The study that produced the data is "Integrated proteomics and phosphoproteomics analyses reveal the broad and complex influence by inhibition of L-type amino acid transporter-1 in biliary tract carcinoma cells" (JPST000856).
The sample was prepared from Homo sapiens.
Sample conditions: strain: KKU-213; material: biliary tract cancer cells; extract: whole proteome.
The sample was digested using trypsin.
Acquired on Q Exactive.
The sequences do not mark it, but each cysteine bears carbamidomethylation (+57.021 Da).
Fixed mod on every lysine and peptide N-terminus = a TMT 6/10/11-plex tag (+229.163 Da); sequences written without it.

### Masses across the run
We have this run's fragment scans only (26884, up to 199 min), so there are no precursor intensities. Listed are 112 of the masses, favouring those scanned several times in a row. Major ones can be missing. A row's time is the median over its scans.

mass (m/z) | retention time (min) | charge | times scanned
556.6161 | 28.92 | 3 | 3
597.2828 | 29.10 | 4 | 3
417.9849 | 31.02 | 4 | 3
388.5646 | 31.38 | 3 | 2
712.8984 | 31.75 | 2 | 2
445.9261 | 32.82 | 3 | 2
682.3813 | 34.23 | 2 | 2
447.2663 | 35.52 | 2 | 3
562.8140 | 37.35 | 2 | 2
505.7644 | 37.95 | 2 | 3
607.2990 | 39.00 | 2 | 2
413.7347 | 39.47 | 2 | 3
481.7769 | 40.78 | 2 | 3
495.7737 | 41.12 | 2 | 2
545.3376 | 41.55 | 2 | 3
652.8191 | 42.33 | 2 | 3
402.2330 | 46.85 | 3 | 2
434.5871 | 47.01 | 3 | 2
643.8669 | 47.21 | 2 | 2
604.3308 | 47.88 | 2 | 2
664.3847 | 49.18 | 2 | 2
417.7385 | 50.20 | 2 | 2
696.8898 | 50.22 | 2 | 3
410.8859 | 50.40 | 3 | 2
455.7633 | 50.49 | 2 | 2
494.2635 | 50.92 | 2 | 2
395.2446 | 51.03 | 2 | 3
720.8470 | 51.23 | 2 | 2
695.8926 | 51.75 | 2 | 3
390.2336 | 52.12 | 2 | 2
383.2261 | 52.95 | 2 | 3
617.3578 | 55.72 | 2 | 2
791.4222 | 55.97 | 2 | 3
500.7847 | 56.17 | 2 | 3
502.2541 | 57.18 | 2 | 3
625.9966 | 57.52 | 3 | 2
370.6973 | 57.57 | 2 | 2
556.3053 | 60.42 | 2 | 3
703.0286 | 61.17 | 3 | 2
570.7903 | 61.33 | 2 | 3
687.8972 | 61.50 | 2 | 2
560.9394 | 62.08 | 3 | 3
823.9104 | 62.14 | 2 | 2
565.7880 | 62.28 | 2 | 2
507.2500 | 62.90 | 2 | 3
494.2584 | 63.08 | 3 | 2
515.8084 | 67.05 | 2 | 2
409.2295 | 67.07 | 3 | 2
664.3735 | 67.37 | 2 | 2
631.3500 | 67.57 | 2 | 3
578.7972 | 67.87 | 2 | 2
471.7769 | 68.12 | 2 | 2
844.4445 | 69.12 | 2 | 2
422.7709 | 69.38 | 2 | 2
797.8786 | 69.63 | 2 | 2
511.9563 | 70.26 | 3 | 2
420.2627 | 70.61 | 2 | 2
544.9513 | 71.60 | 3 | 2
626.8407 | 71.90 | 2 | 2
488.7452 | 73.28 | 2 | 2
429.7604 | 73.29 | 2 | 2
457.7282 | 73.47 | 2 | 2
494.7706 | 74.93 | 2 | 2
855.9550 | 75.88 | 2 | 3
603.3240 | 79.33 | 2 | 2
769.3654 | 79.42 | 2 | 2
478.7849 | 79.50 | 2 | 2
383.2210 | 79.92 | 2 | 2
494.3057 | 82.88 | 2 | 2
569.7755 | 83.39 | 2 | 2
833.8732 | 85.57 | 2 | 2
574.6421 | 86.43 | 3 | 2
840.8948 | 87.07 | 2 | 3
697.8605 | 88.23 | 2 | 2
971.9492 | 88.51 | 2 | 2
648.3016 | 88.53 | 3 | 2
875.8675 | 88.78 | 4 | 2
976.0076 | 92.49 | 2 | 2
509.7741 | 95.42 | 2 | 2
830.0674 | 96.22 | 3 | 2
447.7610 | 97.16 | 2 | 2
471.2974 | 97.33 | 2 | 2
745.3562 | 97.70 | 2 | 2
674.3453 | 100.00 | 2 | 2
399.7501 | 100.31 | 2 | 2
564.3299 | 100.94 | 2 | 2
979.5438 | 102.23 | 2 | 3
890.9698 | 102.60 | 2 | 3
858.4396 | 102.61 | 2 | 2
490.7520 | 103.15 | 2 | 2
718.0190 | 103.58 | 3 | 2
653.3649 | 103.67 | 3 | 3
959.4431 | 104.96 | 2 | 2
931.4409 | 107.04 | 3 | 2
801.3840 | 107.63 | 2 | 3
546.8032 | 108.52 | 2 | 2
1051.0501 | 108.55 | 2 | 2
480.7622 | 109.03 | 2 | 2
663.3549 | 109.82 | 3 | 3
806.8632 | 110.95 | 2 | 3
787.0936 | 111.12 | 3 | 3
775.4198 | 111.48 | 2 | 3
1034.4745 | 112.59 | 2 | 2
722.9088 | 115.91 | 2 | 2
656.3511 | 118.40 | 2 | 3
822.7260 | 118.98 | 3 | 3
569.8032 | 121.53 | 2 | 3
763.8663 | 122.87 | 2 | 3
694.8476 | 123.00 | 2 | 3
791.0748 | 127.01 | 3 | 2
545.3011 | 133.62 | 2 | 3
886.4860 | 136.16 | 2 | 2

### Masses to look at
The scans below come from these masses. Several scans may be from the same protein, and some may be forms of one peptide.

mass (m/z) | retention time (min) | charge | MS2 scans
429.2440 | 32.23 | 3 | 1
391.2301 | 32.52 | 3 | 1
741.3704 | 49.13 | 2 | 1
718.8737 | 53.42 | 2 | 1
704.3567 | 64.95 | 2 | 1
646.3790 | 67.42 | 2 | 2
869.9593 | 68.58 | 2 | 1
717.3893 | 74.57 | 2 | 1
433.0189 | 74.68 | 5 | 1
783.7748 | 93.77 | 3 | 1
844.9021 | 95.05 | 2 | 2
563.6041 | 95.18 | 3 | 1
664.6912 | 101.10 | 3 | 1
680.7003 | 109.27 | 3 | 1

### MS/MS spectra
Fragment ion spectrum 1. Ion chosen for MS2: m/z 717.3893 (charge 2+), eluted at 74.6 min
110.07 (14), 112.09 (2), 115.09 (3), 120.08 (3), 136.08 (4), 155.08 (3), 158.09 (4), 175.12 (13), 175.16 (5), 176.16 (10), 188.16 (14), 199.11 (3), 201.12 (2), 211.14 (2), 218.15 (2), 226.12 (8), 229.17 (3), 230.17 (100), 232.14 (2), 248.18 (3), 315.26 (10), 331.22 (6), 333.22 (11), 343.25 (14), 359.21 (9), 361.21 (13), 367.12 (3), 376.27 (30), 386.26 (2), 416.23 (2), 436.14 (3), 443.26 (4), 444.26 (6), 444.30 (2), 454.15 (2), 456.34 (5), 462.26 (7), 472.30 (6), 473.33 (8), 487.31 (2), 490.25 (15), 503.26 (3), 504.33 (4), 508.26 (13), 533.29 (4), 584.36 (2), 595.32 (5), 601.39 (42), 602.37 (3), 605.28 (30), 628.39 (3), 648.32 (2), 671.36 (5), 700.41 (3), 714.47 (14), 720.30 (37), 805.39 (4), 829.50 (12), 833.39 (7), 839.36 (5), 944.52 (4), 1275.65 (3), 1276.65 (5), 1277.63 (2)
Fragment ions: 376.27 [y1 +K] | 504.33 [y2 +Q] | 601.39 [y3 +P] | 714.47 [y4 +L] | 829.50 [y5 +D] | 944.52 [y6 +N[+0.9840]] | 361.21 [b1 +M] | 490.25 [b2 +E] | 605.28 [b3 +N[+0.9840]] | 720.30 [b4 +D] | 833.39 [b5 +L] | 487.31 [y2-NH3] | 584.36 [y3-NH3] | 333.22 [a1] | 462.26 [a2] | 805.39 [a5] | 211.14 [int(LP)] | 226.12 [int(PQ)] | 230.17 [whole tag]
Candidate: MEN[+0.9840]DLPQK
Reliability: firm, 99%

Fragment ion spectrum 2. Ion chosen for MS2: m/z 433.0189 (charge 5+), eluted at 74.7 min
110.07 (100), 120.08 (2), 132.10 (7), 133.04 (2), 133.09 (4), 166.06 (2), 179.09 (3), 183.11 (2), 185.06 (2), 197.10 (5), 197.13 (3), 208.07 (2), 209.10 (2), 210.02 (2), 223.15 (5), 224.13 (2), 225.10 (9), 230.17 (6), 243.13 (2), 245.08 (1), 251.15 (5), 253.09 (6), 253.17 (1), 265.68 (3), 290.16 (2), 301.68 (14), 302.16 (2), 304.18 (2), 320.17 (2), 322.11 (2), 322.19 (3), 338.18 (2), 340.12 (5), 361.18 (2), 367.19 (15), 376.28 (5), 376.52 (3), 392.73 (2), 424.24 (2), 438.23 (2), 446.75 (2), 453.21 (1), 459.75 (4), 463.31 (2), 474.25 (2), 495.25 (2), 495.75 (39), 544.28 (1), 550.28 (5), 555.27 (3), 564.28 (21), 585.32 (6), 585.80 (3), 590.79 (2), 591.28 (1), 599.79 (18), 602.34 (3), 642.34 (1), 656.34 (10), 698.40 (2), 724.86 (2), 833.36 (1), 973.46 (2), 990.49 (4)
Fragment ions: 132.10 [y1 +L] | 602.34 [b3 +RTD] | 301.68 [b3 2+] | 438.23 [b5 2+ +LC] | 990.49 [b6 +D] | 495.75 [b6 2+] | 564.28 [b7 2+ +H] | 376.52 [b7 3+] | 599.79 [b8 2+ +A] | 656.34 [b9 2+ +L] | 724.86 [b10 2+ +H] | 550.28 [b12 3+ +IS] | 243.13 [y2-H2O] | 585.32 [b3-NH3] | 698.40 [b4-NH3] | 973.46 [b6-NH3] | 555.27 [b7-H2O 2+] | 590.79 [b8-H2O 2+] | 591.28 [b8-NH3 2+] | 197.10 [int(SH-CO)] | 209.10 [int(HA)] | 223.15 [int(LH-CO)] | 225.10 [int(SH)] | 245.08 [int(DE)] | 251.15 [int(LH)] | 253.09 [int(DH)] | 320.17 [int(HIS-H2O)] | 322.11 [int(SHD-H2O)] | 322.19 [int(HAL)] | 338.18 [int(HIS)] | 340.12 [int(SHD)] | 453.21 [int(ISHD)] | 110.07 [immonium H] | 133.04 [immonium C(cam)] | 230.17 [whole tag]
Candidate: RTDLCDHALHISHDEL
Reliability: firm, 99%

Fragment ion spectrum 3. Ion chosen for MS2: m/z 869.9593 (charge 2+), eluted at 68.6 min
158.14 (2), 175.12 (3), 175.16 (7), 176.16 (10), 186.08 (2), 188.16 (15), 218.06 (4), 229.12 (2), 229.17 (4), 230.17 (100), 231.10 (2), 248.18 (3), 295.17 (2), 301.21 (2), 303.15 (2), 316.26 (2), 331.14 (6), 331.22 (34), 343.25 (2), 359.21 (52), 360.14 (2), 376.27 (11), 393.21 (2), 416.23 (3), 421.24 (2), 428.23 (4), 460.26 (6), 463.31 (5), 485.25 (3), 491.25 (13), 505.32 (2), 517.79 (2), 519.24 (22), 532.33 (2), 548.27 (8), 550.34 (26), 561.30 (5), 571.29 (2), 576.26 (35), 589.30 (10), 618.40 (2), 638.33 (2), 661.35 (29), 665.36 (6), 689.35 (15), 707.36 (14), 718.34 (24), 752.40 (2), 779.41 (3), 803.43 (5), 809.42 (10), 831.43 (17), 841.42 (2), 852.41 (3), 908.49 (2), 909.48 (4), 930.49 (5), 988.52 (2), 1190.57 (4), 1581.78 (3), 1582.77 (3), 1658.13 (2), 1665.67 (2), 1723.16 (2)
Fragment ions: 376.27 [y1 +K] | 463.31 [y2 +S] | 550.34 [y3 +S] | 665.36 [y4 +N[+0.9840]] | 752.40 [y5 +S] | 809.42 [y6 +G] | 908.49 [y7 +V] | 359.21 [b1 +E] | 460.26 [b2 +T] | 589.30 [b3 +E] | 718.34 [b4 +E] | 831.43 [b5 +L] | 930.49 [b6 +V] | 532.33 [y3-H2O] | 571.29 [b3-H2O] | 331.22 [a1] | 561.30 [a3] | 803.43 [a5] | 360.14 [int(TEE)] | 230.17 [whole tag]
Candidate: ETEELVGSN[+0.9840]SSK
Reliability: firm, 99%

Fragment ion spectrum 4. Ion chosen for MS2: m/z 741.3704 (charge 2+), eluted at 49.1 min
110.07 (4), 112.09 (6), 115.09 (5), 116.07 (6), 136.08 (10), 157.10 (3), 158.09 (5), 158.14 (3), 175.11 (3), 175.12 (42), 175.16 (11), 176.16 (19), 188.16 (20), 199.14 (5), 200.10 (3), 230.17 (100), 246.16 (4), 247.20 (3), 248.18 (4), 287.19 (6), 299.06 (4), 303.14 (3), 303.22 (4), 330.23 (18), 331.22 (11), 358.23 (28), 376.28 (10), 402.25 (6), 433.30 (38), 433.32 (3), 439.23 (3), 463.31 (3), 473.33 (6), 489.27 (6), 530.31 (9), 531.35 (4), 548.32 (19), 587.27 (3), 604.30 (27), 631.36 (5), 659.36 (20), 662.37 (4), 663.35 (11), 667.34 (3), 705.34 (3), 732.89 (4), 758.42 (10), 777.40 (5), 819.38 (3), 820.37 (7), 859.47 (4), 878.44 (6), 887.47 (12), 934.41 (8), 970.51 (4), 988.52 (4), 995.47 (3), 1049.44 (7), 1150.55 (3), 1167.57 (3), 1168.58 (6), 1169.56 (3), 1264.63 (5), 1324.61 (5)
Fragment ions: 376.28 [y1 +K] | 433.30 [y2 +G] | 548.32 [y3 +D] | 663.35 [y4 +N[+0.9840]] | 777.40 [y5 +N] | 878.44 [y6 +T] | 358.23 [b1 +Q] | 489.27 [b2 +M] | 604.30 [b3 +D] | 705.34 [b4 +T] | 819.38 [b5 +N] | 934.41 [b6 +N[+0.9840]] | 1049.44 [b7 +D] | 530.31 [y3-H2O] | 587.27 [b3-NH3] | 330.23 [a1] | 230.17 [whole tag]
Candidate: QMDTNN[+0.9840]DGK
Reliability: good, 90%
Close rivals: QMDTN[+0.9840]NDGK [speculative, 10%]
Positional isomers that this scan does not fully resolve.

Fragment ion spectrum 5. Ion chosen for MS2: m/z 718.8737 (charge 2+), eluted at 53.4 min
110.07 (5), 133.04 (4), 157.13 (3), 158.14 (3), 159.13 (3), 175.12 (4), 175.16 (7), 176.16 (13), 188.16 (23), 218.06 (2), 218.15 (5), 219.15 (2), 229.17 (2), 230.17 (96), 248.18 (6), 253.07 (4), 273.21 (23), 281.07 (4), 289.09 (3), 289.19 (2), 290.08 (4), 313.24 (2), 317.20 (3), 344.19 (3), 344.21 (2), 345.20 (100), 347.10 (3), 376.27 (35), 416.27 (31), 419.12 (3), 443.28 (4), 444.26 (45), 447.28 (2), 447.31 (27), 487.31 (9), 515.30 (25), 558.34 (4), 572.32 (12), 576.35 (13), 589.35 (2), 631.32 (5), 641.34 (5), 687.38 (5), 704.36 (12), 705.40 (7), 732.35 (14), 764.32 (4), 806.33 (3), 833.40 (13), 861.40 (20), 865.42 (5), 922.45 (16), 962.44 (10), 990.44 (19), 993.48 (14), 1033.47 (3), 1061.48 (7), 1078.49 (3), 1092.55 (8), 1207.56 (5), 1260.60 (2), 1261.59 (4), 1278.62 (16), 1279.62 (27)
Fragment ions: 376.27 [y1 +K] | 447.31 [y2 +A] | 576.35 [y3 +E] | 705.40 [y4 +E] | 865.42 [y5 +C] | 922.45 [y6 +G] | 993.48 [y7 +A] | 1092.55 [y8 +V] | 345.20 [b1 +D] | 444.26 [b2 +V] | 515.30 [b3 +A] | 572.32 [b4 +G] | 732.35 [b5 +C] | 861.40 [b6 +E] | 990.44 [b7 +E] | 1061.48 [b8 +A] | 558.34 [y3-H2O] | 687.38 [y4-H2O] | 344.19 [y4-H2O 2+] | 317.20 [a1] | 416.27 [a2] | 487.31 [a3] | 704.36 [a5] | 833.40 [a6] | 962.44 [a7] | 1033.47 [a8] | 218.06 [int(GC)] | 289.09 [int(AGC)] | 290.08 [int(CE)] | 347.10 [int(GCE)] | 419.12 [int(CEE)] | 133.04 [immonium C(cam)] | 230.17 [whole tag]
Candidate: DVAGCEEAK
Reliability: firm, 99%

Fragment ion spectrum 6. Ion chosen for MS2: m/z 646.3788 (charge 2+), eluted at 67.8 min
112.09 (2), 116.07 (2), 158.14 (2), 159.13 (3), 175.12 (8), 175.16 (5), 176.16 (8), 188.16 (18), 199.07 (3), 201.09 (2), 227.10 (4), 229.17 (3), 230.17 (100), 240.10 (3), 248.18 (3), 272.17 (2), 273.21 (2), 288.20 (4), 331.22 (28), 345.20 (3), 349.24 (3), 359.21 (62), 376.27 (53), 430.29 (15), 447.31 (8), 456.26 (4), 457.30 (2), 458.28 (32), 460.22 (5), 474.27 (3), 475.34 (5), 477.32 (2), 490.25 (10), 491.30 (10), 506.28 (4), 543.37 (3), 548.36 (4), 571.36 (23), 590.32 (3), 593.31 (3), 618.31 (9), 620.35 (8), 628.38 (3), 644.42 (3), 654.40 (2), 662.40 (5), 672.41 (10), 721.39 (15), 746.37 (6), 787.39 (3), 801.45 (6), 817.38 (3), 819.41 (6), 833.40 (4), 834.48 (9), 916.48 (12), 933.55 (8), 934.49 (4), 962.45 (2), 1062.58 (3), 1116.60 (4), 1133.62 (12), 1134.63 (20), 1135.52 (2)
Fragment ions: 376.27 [y1 +K] | 491.30 [y2 +D] | 620.35 [y3 +E] | 721.39 [y4 +T] | 834.48 [y5 +L] | 933.55 [y6 +V] | 359.21 [b1 +E] | 458.28 [b2 +V] | 571.36 [b3 +L] | 672.41 [b4 +T] | 801.45 [b5 +E] | 916.48 [b6 +D] | 654.40 [b4-H2O] | 331.22 [a1] | 430.29 [a2] | 543.37 [a3] | 644.42 [a4] | 230.17 [whole tag]
Candidate: EVLTEDK
Reliability: firm, 99%
Another precursor seems to contribute: FESPEVAER, charge 2, m/z 646.84; its peaks: 175.12 [y1] | 474.27 [y4] | 506.28 [b2] | 593.31 [b3] | 787.39 [y7] | 819.41 [b5]

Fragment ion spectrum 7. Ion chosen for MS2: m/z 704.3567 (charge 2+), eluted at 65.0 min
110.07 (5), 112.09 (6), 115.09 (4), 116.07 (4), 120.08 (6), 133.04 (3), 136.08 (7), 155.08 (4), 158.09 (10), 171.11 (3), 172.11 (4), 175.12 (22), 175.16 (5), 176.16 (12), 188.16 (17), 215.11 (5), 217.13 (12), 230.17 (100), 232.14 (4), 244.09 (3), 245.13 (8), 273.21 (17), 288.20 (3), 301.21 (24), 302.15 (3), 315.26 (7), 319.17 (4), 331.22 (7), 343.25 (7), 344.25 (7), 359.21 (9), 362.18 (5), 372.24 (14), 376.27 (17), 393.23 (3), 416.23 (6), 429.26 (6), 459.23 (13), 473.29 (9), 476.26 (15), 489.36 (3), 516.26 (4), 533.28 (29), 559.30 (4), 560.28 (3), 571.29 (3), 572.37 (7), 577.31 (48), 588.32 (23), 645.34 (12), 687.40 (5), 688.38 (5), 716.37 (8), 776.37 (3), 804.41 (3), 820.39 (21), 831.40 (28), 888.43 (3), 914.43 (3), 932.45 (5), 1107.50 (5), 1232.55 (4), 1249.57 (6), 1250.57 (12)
Fragment ions: 175.12 [y1 +R] | 232.14 [y2 +G] | 476.26 [y4 +PF] | 577.31 [y5 +T] | 820.39 [y8 +GAD] | 1107.50 [y11 +ATD] | 301.21 [b1 +A] | 372.24 [b2 +A] | 473.29 [b3 +T] | 588.32 [b4 +D] | 645.34 [b5 +G] | 716.37 [b6 +A] | 831.40 [b7 +D] | 932.45 [b8 +T] | 158.09 [y1-NH3] | 215.11 [y2-NH3] | 362.18 [y3-NH3] | 459.23 [y4-NH3] | 559.30 [y5-H2O] | 560.28 [y5-NH3] | 914.43 [b8-H2O] | 273.21 [a1] | 344.25 [a2] | 688.38 [a6] | 217.13 [int(PF-CO)] | 244.09 [int(DGA)] | 245.13 [int(PF)] | 302.15 [int(PFG)] | 112.09 [immonium R-NH3] | 120.08 [immonium F] | 230.17 [whole tag]
Candidate: AATDGADTPFGR
Reliability: firm, 99%

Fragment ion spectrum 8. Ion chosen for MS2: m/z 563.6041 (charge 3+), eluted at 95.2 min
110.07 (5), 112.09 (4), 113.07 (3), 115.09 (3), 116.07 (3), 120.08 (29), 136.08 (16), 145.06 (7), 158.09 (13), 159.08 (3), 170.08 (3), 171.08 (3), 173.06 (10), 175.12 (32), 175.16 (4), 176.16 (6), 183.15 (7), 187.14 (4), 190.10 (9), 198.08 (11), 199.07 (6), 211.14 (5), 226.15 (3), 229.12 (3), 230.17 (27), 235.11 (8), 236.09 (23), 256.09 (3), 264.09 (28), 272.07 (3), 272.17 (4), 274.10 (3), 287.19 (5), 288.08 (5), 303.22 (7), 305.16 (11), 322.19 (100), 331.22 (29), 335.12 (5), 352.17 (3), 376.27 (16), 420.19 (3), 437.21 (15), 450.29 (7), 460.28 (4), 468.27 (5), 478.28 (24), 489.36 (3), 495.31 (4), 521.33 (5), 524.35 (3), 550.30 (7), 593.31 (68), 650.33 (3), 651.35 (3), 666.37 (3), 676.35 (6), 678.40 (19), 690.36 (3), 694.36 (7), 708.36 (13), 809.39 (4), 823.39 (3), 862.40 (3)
Fragment ions: 175.12 [y1 +R] | 322.19 [y2 +F] | 437.21 [y3 +D] | 550.30 [y4 +I] | 651.35 [y5 +T] | 708.36 [y6 +G] | 823.39 [y7 +D] | 331.22 [b1 +T] | 478.28 [b2 +F] | 593.31 [b3 +D] | 694.36 [b4 +T] | 809.39 [b5 +N[+0.9840]] | 158.09 [y1-NH3] | 305.16 [y2-NH3] | 420.19 [y3-NH3] | 690.36 [y6-H2O] | 862.40 [y8-H2O] | 460.28 [b2-H2O] | 676.35 [b4-H2O] | 303.22 [a1] | 450.29 [a2] | 666.37 [a4] | 145.06 [int(N[+0.9840]G-CO)] | 159.08 [int(GT)] | 173.06 [int(N[+0.9840]G)] | 229.12 [int(ID)] | 256.09 [int(TN[+0.9840]G-H2O)] | 274.10 [int(TN[+0.9840]G)] | 288.08 [int(N[+0.9840]GD)] | 112.09 [immonium R-NH3] | 120.08 [immonium F] | 230.17 [whole tag]
Candidate: TFDTN[+0.9840]GDGTIDFR
Reliability: firm, 99%

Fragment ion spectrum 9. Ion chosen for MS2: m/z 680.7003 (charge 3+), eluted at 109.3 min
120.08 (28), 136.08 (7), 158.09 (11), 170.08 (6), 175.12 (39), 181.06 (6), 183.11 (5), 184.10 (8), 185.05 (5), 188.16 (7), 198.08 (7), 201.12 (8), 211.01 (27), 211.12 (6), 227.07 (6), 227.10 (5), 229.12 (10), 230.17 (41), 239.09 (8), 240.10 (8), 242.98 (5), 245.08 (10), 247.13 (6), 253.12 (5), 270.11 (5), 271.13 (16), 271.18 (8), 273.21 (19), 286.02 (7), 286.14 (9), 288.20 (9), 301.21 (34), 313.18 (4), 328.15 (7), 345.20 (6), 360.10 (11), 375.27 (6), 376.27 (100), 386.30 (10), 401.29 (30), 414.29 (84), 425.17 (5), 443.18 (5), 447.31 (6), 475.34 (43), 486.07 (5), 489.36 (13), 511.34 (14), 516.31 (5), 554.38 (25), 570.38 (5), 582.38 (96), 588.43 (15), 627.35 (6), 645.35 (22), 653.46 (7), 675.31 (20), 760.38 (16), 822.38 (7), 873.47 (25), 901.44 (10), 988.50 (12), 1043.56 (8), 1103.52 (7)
Fragment ions: 175.12 [y1 +R] | 288.20 [y2 +I] | 401.29 [y3 +L] | 516.31 [y4 +D] | 645.35 [y5 +E] | 760.38 [y6 +D] | 873.47 [y7 +L] | 988.50 [y8 +N[+0.9840]] | 1103.52 [y9 +N[+0.9840]] | 301.21 [b1 +A] | 414.29 [b2 +L] | 511.34 [b3 +P] | 582.38 [b4 +A] | 158.09 [y1-NH3] | 271.18 [y2-NH3] | 627.35 [y5-H2O] | 273.21 [a1] | 386.30 [a2] | 554.38 [a4] | 201.12 [int(N[+0.9840]L-CO)] | 227.07 [int(DE-H2O)] | 229.12 [int(N[+0.9840]L)] | 245.08 [int(DE)] | 360.10 [int(DED)] | 230.17 [whole tag]
Candidate: ALPAVQQN[+0.9840]N[+0.9840]LDEDLIR
Reliability: good, 95%

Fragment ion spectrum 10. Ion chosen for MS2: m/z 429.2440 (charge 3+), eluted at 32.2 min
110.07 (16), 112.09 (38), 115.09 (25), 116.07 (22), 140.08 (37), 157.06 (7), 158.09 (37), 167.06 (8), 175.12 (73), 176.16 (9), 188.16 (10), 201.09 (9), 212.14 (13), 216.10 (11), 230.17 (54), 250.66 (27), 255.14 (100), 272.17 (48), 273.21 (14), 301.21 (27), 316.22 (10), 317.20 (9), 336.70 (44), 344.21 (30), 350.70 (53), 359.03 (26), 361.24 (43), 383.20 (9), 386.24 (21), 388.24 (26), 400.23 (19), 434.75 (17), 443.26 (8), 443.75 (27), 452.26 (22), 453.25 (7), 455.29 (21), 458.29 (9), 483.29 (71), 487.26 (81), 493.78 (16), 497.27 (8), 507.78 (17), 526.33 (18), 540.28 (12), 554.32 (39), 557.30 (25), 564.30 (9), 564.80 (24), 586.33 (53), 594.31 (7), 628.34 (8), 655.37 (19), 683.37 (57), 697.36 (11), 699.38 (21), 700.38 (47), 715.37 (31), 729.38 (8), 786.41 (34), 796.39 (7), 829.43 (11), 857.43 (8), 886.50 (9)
Fragment ions: 175.12 [y1 +R] | 272.17 [y2 +P] | 400.23 [y3 +Q] | 487.26 [y4 +S] | 586.33 [y5 +V] | 715.37 [y6 +E] | 786.41 [y7 +A] | 344.21 [b1 +N] | 250.66 [b2 2+ +R] | 350.70 [b4 2+ +AE] | 886.50 [b6 +VS] | 443.75 [b6 2+] | 507.78 [b7 2+ +Q] | 158.09 [y1-NH3] | 255.14 [y2-NH3] | 383.20 [y3-NH3] | 697.36 [y6-H2O] | 483.29 [b2-NH3] | 554.32 [b3-NH3] | 683.37 [b4-NH3] | 434.75 [b6-H2O 2+] | 316.22 [a1] | 201.09 [int(AE)] | 216.10 [int(SQ)] | 112.09 [immonium R-NH3] | 230.17 [whole tag]
Candidate: NRAEVSQPR
Reliability: firm, 99%

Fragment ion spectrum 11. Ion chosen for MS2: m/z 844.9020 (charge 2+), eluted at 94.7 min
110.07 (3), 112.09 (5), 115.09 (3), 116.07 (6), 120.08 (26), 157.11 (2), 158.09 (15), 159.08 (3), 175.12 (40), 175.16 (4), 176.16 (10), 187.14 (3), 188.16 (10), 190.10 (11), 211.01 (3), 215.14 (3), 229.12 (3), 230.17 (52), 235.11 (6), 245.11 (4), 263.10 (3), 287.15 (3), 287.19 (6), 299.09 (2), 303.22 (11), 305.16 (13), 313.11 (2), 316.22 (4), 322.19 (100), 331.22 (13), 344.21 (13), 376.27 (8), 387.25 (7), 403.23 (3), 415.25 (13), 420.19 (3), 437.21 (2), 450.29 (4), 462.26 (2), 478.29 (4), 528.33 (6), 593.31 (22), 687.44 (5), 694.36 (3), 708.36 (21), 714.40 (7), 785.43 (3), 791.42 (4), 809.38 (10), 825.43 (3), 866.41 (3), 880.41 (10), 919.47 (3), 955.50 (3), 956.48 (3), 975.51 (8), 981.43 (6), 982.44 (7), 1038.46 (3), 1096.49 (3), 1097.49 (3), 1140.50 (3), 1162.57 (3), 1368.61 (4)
Same neutral mass as scan 8, in a different charge state. Shared peaks include that scan's b2, b3, b4, b5, y1, y2, y3 and y6.
Fragment ions: 175.12 [y1 +R] | 322.19 [y2 +F] | 437.21 [y3 +D] | 708.36 [y6 +GTI] | 880.41 [y8 +GD] | 1096.49 [y10 +TN[+0.9840]] | 331.22 [b1 +T] | 478.29 [b2 +F] | 593.31 [b3 +D] | 694.36 [b4 +T] | 809.38 [b5 +N[+0.9840]] | 866.41 [b6 +G] | 981.43 [b7 +D] | 1038.46 [b8 +G] | 157.11 [y1-H2O] | 158.09 [y1-NH3] | 305.16 [y2-NH3] | 420.19 [y3-NH3] | 303.22 [a1] | 450.29 [a2] | 159.08 [int(GT)] | 187.14 [int(TI-CO)] | 215.14 [int(TI)] | 229.12 [int(ID)] | 235.11 [int(FD-CO)] | 263.10 [int(FD)] | 112.09 [immonium R-NH3] | 120.08 [immonium F] | 230.17 [whole tag] | 1097.49 [y10 13C]
Candidate: TFDTN[+0.9840]GDGTIDFR
Reliability: firm, 99%

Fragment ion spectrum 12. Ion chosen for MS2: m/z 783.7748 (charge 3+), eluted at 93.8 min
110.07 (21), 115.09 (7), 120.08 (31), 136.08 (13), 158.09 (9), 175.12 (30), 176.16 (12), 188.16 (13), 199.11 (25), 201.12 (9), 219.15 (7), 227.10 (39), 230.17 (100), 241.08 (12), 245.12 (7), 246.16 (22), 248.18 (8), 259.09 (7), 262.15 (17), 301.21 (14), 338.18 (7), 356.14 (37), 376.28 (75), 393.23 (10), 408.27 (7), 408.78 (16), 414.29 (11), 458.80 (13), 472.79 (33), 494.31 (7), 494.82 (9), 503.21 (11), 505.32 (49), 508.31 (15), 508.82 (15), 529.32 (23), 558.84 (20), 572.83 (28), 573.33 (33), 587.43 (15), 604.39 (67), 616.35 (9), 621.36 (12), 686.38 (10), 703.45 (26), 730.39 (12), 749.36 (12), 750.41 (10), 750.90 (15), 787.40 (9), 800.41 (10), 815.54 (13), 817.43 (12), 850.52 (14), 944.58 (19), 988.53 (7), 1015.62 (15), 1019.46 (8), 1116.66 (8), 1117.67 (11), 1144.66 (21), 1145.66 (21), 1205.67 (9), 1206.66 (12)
Fragment ions: 376.28 [y1 +K] | 505.32 [y2 +E] | 604.39 [y3 +V] | 703.45 [y4 +V] | 850.52 [y5 +F] | 1205.67 [y8 +PEE] | 587.43 [b1 +K] | 815.54 [b3 +VE] | 408.27 [b3 2+] | 944.58 [b4 +E] | 472.79 [b4 2+] | 1015.62 [b5 +A] | 508.31 [b5 2+] | 1144.66 [b6 +E] | 572.83 [b6 2+] | 621.36 [b7 2+ +P] | 750.41 [b9 2+ +EE] | 1116.66 [a6] | 356.14 [int(EPE)] | 503.21 [int(PEEF)] | 120.08 [immonium F] | 230.17 [whole tag] | 508.82 [b5 2+ 13C] | 573.33 [b6 2+ 13C] | 750.90 [b9 2+ 13C] | 1145.66 [b6 13C] | 1206.66 [y8 13C]
Candidate: KVEEAEPEEFVVEK
Reliability: firm, 99%

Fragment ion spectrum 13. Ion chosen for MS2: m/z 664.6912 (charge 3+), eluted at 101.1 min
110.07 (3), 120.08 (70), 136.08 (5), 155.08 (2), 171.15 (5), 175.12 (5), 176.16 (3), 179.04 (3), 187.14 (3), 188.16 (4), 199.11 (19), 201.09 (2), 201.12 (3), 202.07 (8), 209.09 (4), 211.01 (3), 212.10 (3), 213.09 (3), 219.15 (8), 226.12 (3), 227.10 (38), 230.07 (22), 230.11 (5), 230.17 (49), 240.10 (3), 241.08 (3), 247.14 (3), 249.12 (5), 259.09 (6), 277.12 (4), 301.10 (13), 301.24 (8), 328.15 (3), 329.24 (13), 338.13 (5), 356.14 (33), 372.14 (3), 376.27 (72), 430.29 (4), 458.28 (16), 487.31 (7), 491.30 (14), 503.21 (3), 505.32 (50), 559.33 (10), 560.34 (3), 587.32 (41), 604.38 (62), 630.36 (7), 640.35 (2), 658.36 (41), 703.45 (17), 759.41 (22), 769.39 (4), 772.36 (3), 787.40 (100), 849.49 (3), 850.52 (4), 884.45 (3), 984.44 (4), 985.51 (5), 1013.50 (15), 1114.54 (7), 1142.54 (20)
Compared with scan 12, the neutral mass is about 357.25 Da lighter. Recurring here: that scan's y1, y2, y3, y4 and y5. Moved by the same mass: scan 12's b3 to 458.28 (b2 here), b4 to 587.32 (b3 here), b5 to 658.36 (b4 here), b6 to 787.40 (b5 here).
Fragment ions: 376.27 [y1 +K] | 505.32 [y2 +E] | 604.38 [y3 +V] | 703.45 [y4 +V] | 850.52 [y5 +F] | 329.24 [b1 +V] | 458.28 [b2 +E] | 587.32 [b3 +E] | 658.36 [b4 +A] | 787.40 [b5 +E] | 884.45 [b6 +P] | 1013.50 [b7 +E] | 1142.54 [b8 +E] | 487.31 [y2-H2O] | 640.35 [b4-H2O] | 769.39 [b5-H2O] | 301.24 [a1] | 430.29 [a2] | 559.33 [a3] | 630.36 [a4] | 759.41 [a5] | 1114.54 [a8] | 199.11 [int(EP-CO)] | 201.09 [int(EA)] | 209.09 [int(EP-H2O)] | 219.15 [int(FV-CO)] | 227.10 [int(EP)] | 241.08 [int(EE-H2O)] | 247.14 [int(FV)] | 249.12 [int(EF-CO)] | 259.09 [int(EE)] | 277.12 [int(EF)] | 338.13 [int(EPE-H2O)] | 356.14 [int(EPE)] | 503.21 [int(PEEF)] | 120.08 [immonium F] | 230.17 [whole tag]
Candidate: VEEAEPEEFVVEK
Reliability: firm, 99%

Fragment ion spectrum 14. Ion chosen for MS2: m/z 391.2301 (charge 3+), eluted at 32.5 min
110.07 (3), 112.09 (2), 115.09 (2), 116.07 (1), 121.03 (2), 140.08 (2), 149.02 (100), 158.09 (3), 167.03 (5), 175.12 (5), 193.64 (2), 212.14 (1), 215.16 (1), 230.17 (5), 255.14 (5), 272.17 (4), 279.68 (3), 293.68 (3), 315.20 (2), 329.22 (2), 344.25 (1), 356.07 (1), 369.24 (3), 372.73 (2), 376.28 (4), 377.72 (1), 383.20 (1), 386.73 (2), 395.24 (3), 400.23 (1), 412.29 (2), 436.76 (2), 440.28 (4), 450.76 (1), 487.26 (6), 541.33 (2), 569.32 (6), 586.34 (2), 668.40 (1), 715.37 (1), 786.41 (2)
Relative to scan 10, the neutral mass is about 114.04 Da lighter. Shared peaks include that scan's y1, y2, y3, y4, y5, y6 and y7. Shifted by that mass, divided by the ion's charge: that scan's b2 2+ to 193.64 (b1 2+ here), b4 2+ to 293.68 (b3 2+ here), b6 2+ to 386.73 (b5 2+ here), b7 2+ to 450.76 (b6 2+ here).
Fragment ions: 175.12 [y1 +R] | 272.17 [y2 +P] | 400.23 [y3 +Q] | 487.26 [y4 +S] | 586.34 [y5 +V] | 715.37 [y6 +E] | 786.41 [y7 +A] | 193.64 [b1 2+ +R] | 293.68 [b3 2+ +AE] | 386.73 [b5 2+ +VS] | 450.76 [b6 2+ +Q] | 158.09 [y1-NH3] | 255.14 [y2-NH3] | 383.20 [y3-NH3] | 440.28 [b2-NH3] | 569.32 [b3-NH3] | 668.40 [b4-NH3] | 377.72 [b5-H2O 2+] | 112.09 [immonium R-NH3] | 230.17 [whole tag]
Candidate: RAEVSQPR
Reliability: firm, 99%

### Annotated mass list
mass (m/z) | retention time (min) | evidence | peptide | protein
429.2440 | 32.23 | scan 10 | NRAEVSQPR | UBA1
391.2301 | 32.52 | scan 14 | RAEVSQPR | UBA1
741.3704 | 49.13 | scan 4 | QMDTNN[+0.9840]DGK (site uncertain) | HPCAL1 (or a close relative)
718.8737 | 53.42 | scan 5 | DVAGCEEAK | AFG3L2
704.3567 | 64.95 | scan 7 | AATDGADTPFGR | PPP1R13L
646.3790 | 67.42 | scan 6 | EVLTEDK | UBA1
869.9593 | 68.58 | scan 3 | ETEELVGSN[+0.9840]SSK | PPP4R2
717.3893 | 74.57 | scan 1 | MEN[+0.9840]DLPQK | CD58
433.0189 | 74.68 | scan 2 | RTDLCDHALHISHDEL | CNPY2
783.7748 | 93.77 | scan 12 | KVEEAEPEEFVVEK | CBX3
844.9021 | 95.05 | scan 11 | TFDTN[+0.9840]GDGTIDFR | HPCAL1
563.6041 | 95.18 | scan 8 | TFDTN[+0.9840]GDGTIDFR | HPCAL1
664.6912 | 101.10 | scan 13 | VEEAEPEEFVVEK | CBX3
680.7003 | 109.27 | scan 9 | ALPAVQQN[+0.9840]N[+0.9840]LDEDLIR | UBA1

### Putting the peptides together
- Scans 4, 8 and 11: 2 peptides of Hippocalcin-like protein 1 (HPCAL1, P37235). These scans cover residues 71-83 and 155-163 of its 193 residues. 1 of the peptides could also come from a close relative.
- Scans 6, 9, 10 and 14: 4 peptides of Ubiquitin-like modifier-activating enzyme 1 (UBA1, P22314). These scans cover residues 126-134, 369-384 and 437-443 of its 1058 residues.
- Scans 12 and 13: 2 peptides of Chromobox protein homolog 3 (CBX3, Q13185). These scans cover residues 21-34 of its 183 residues.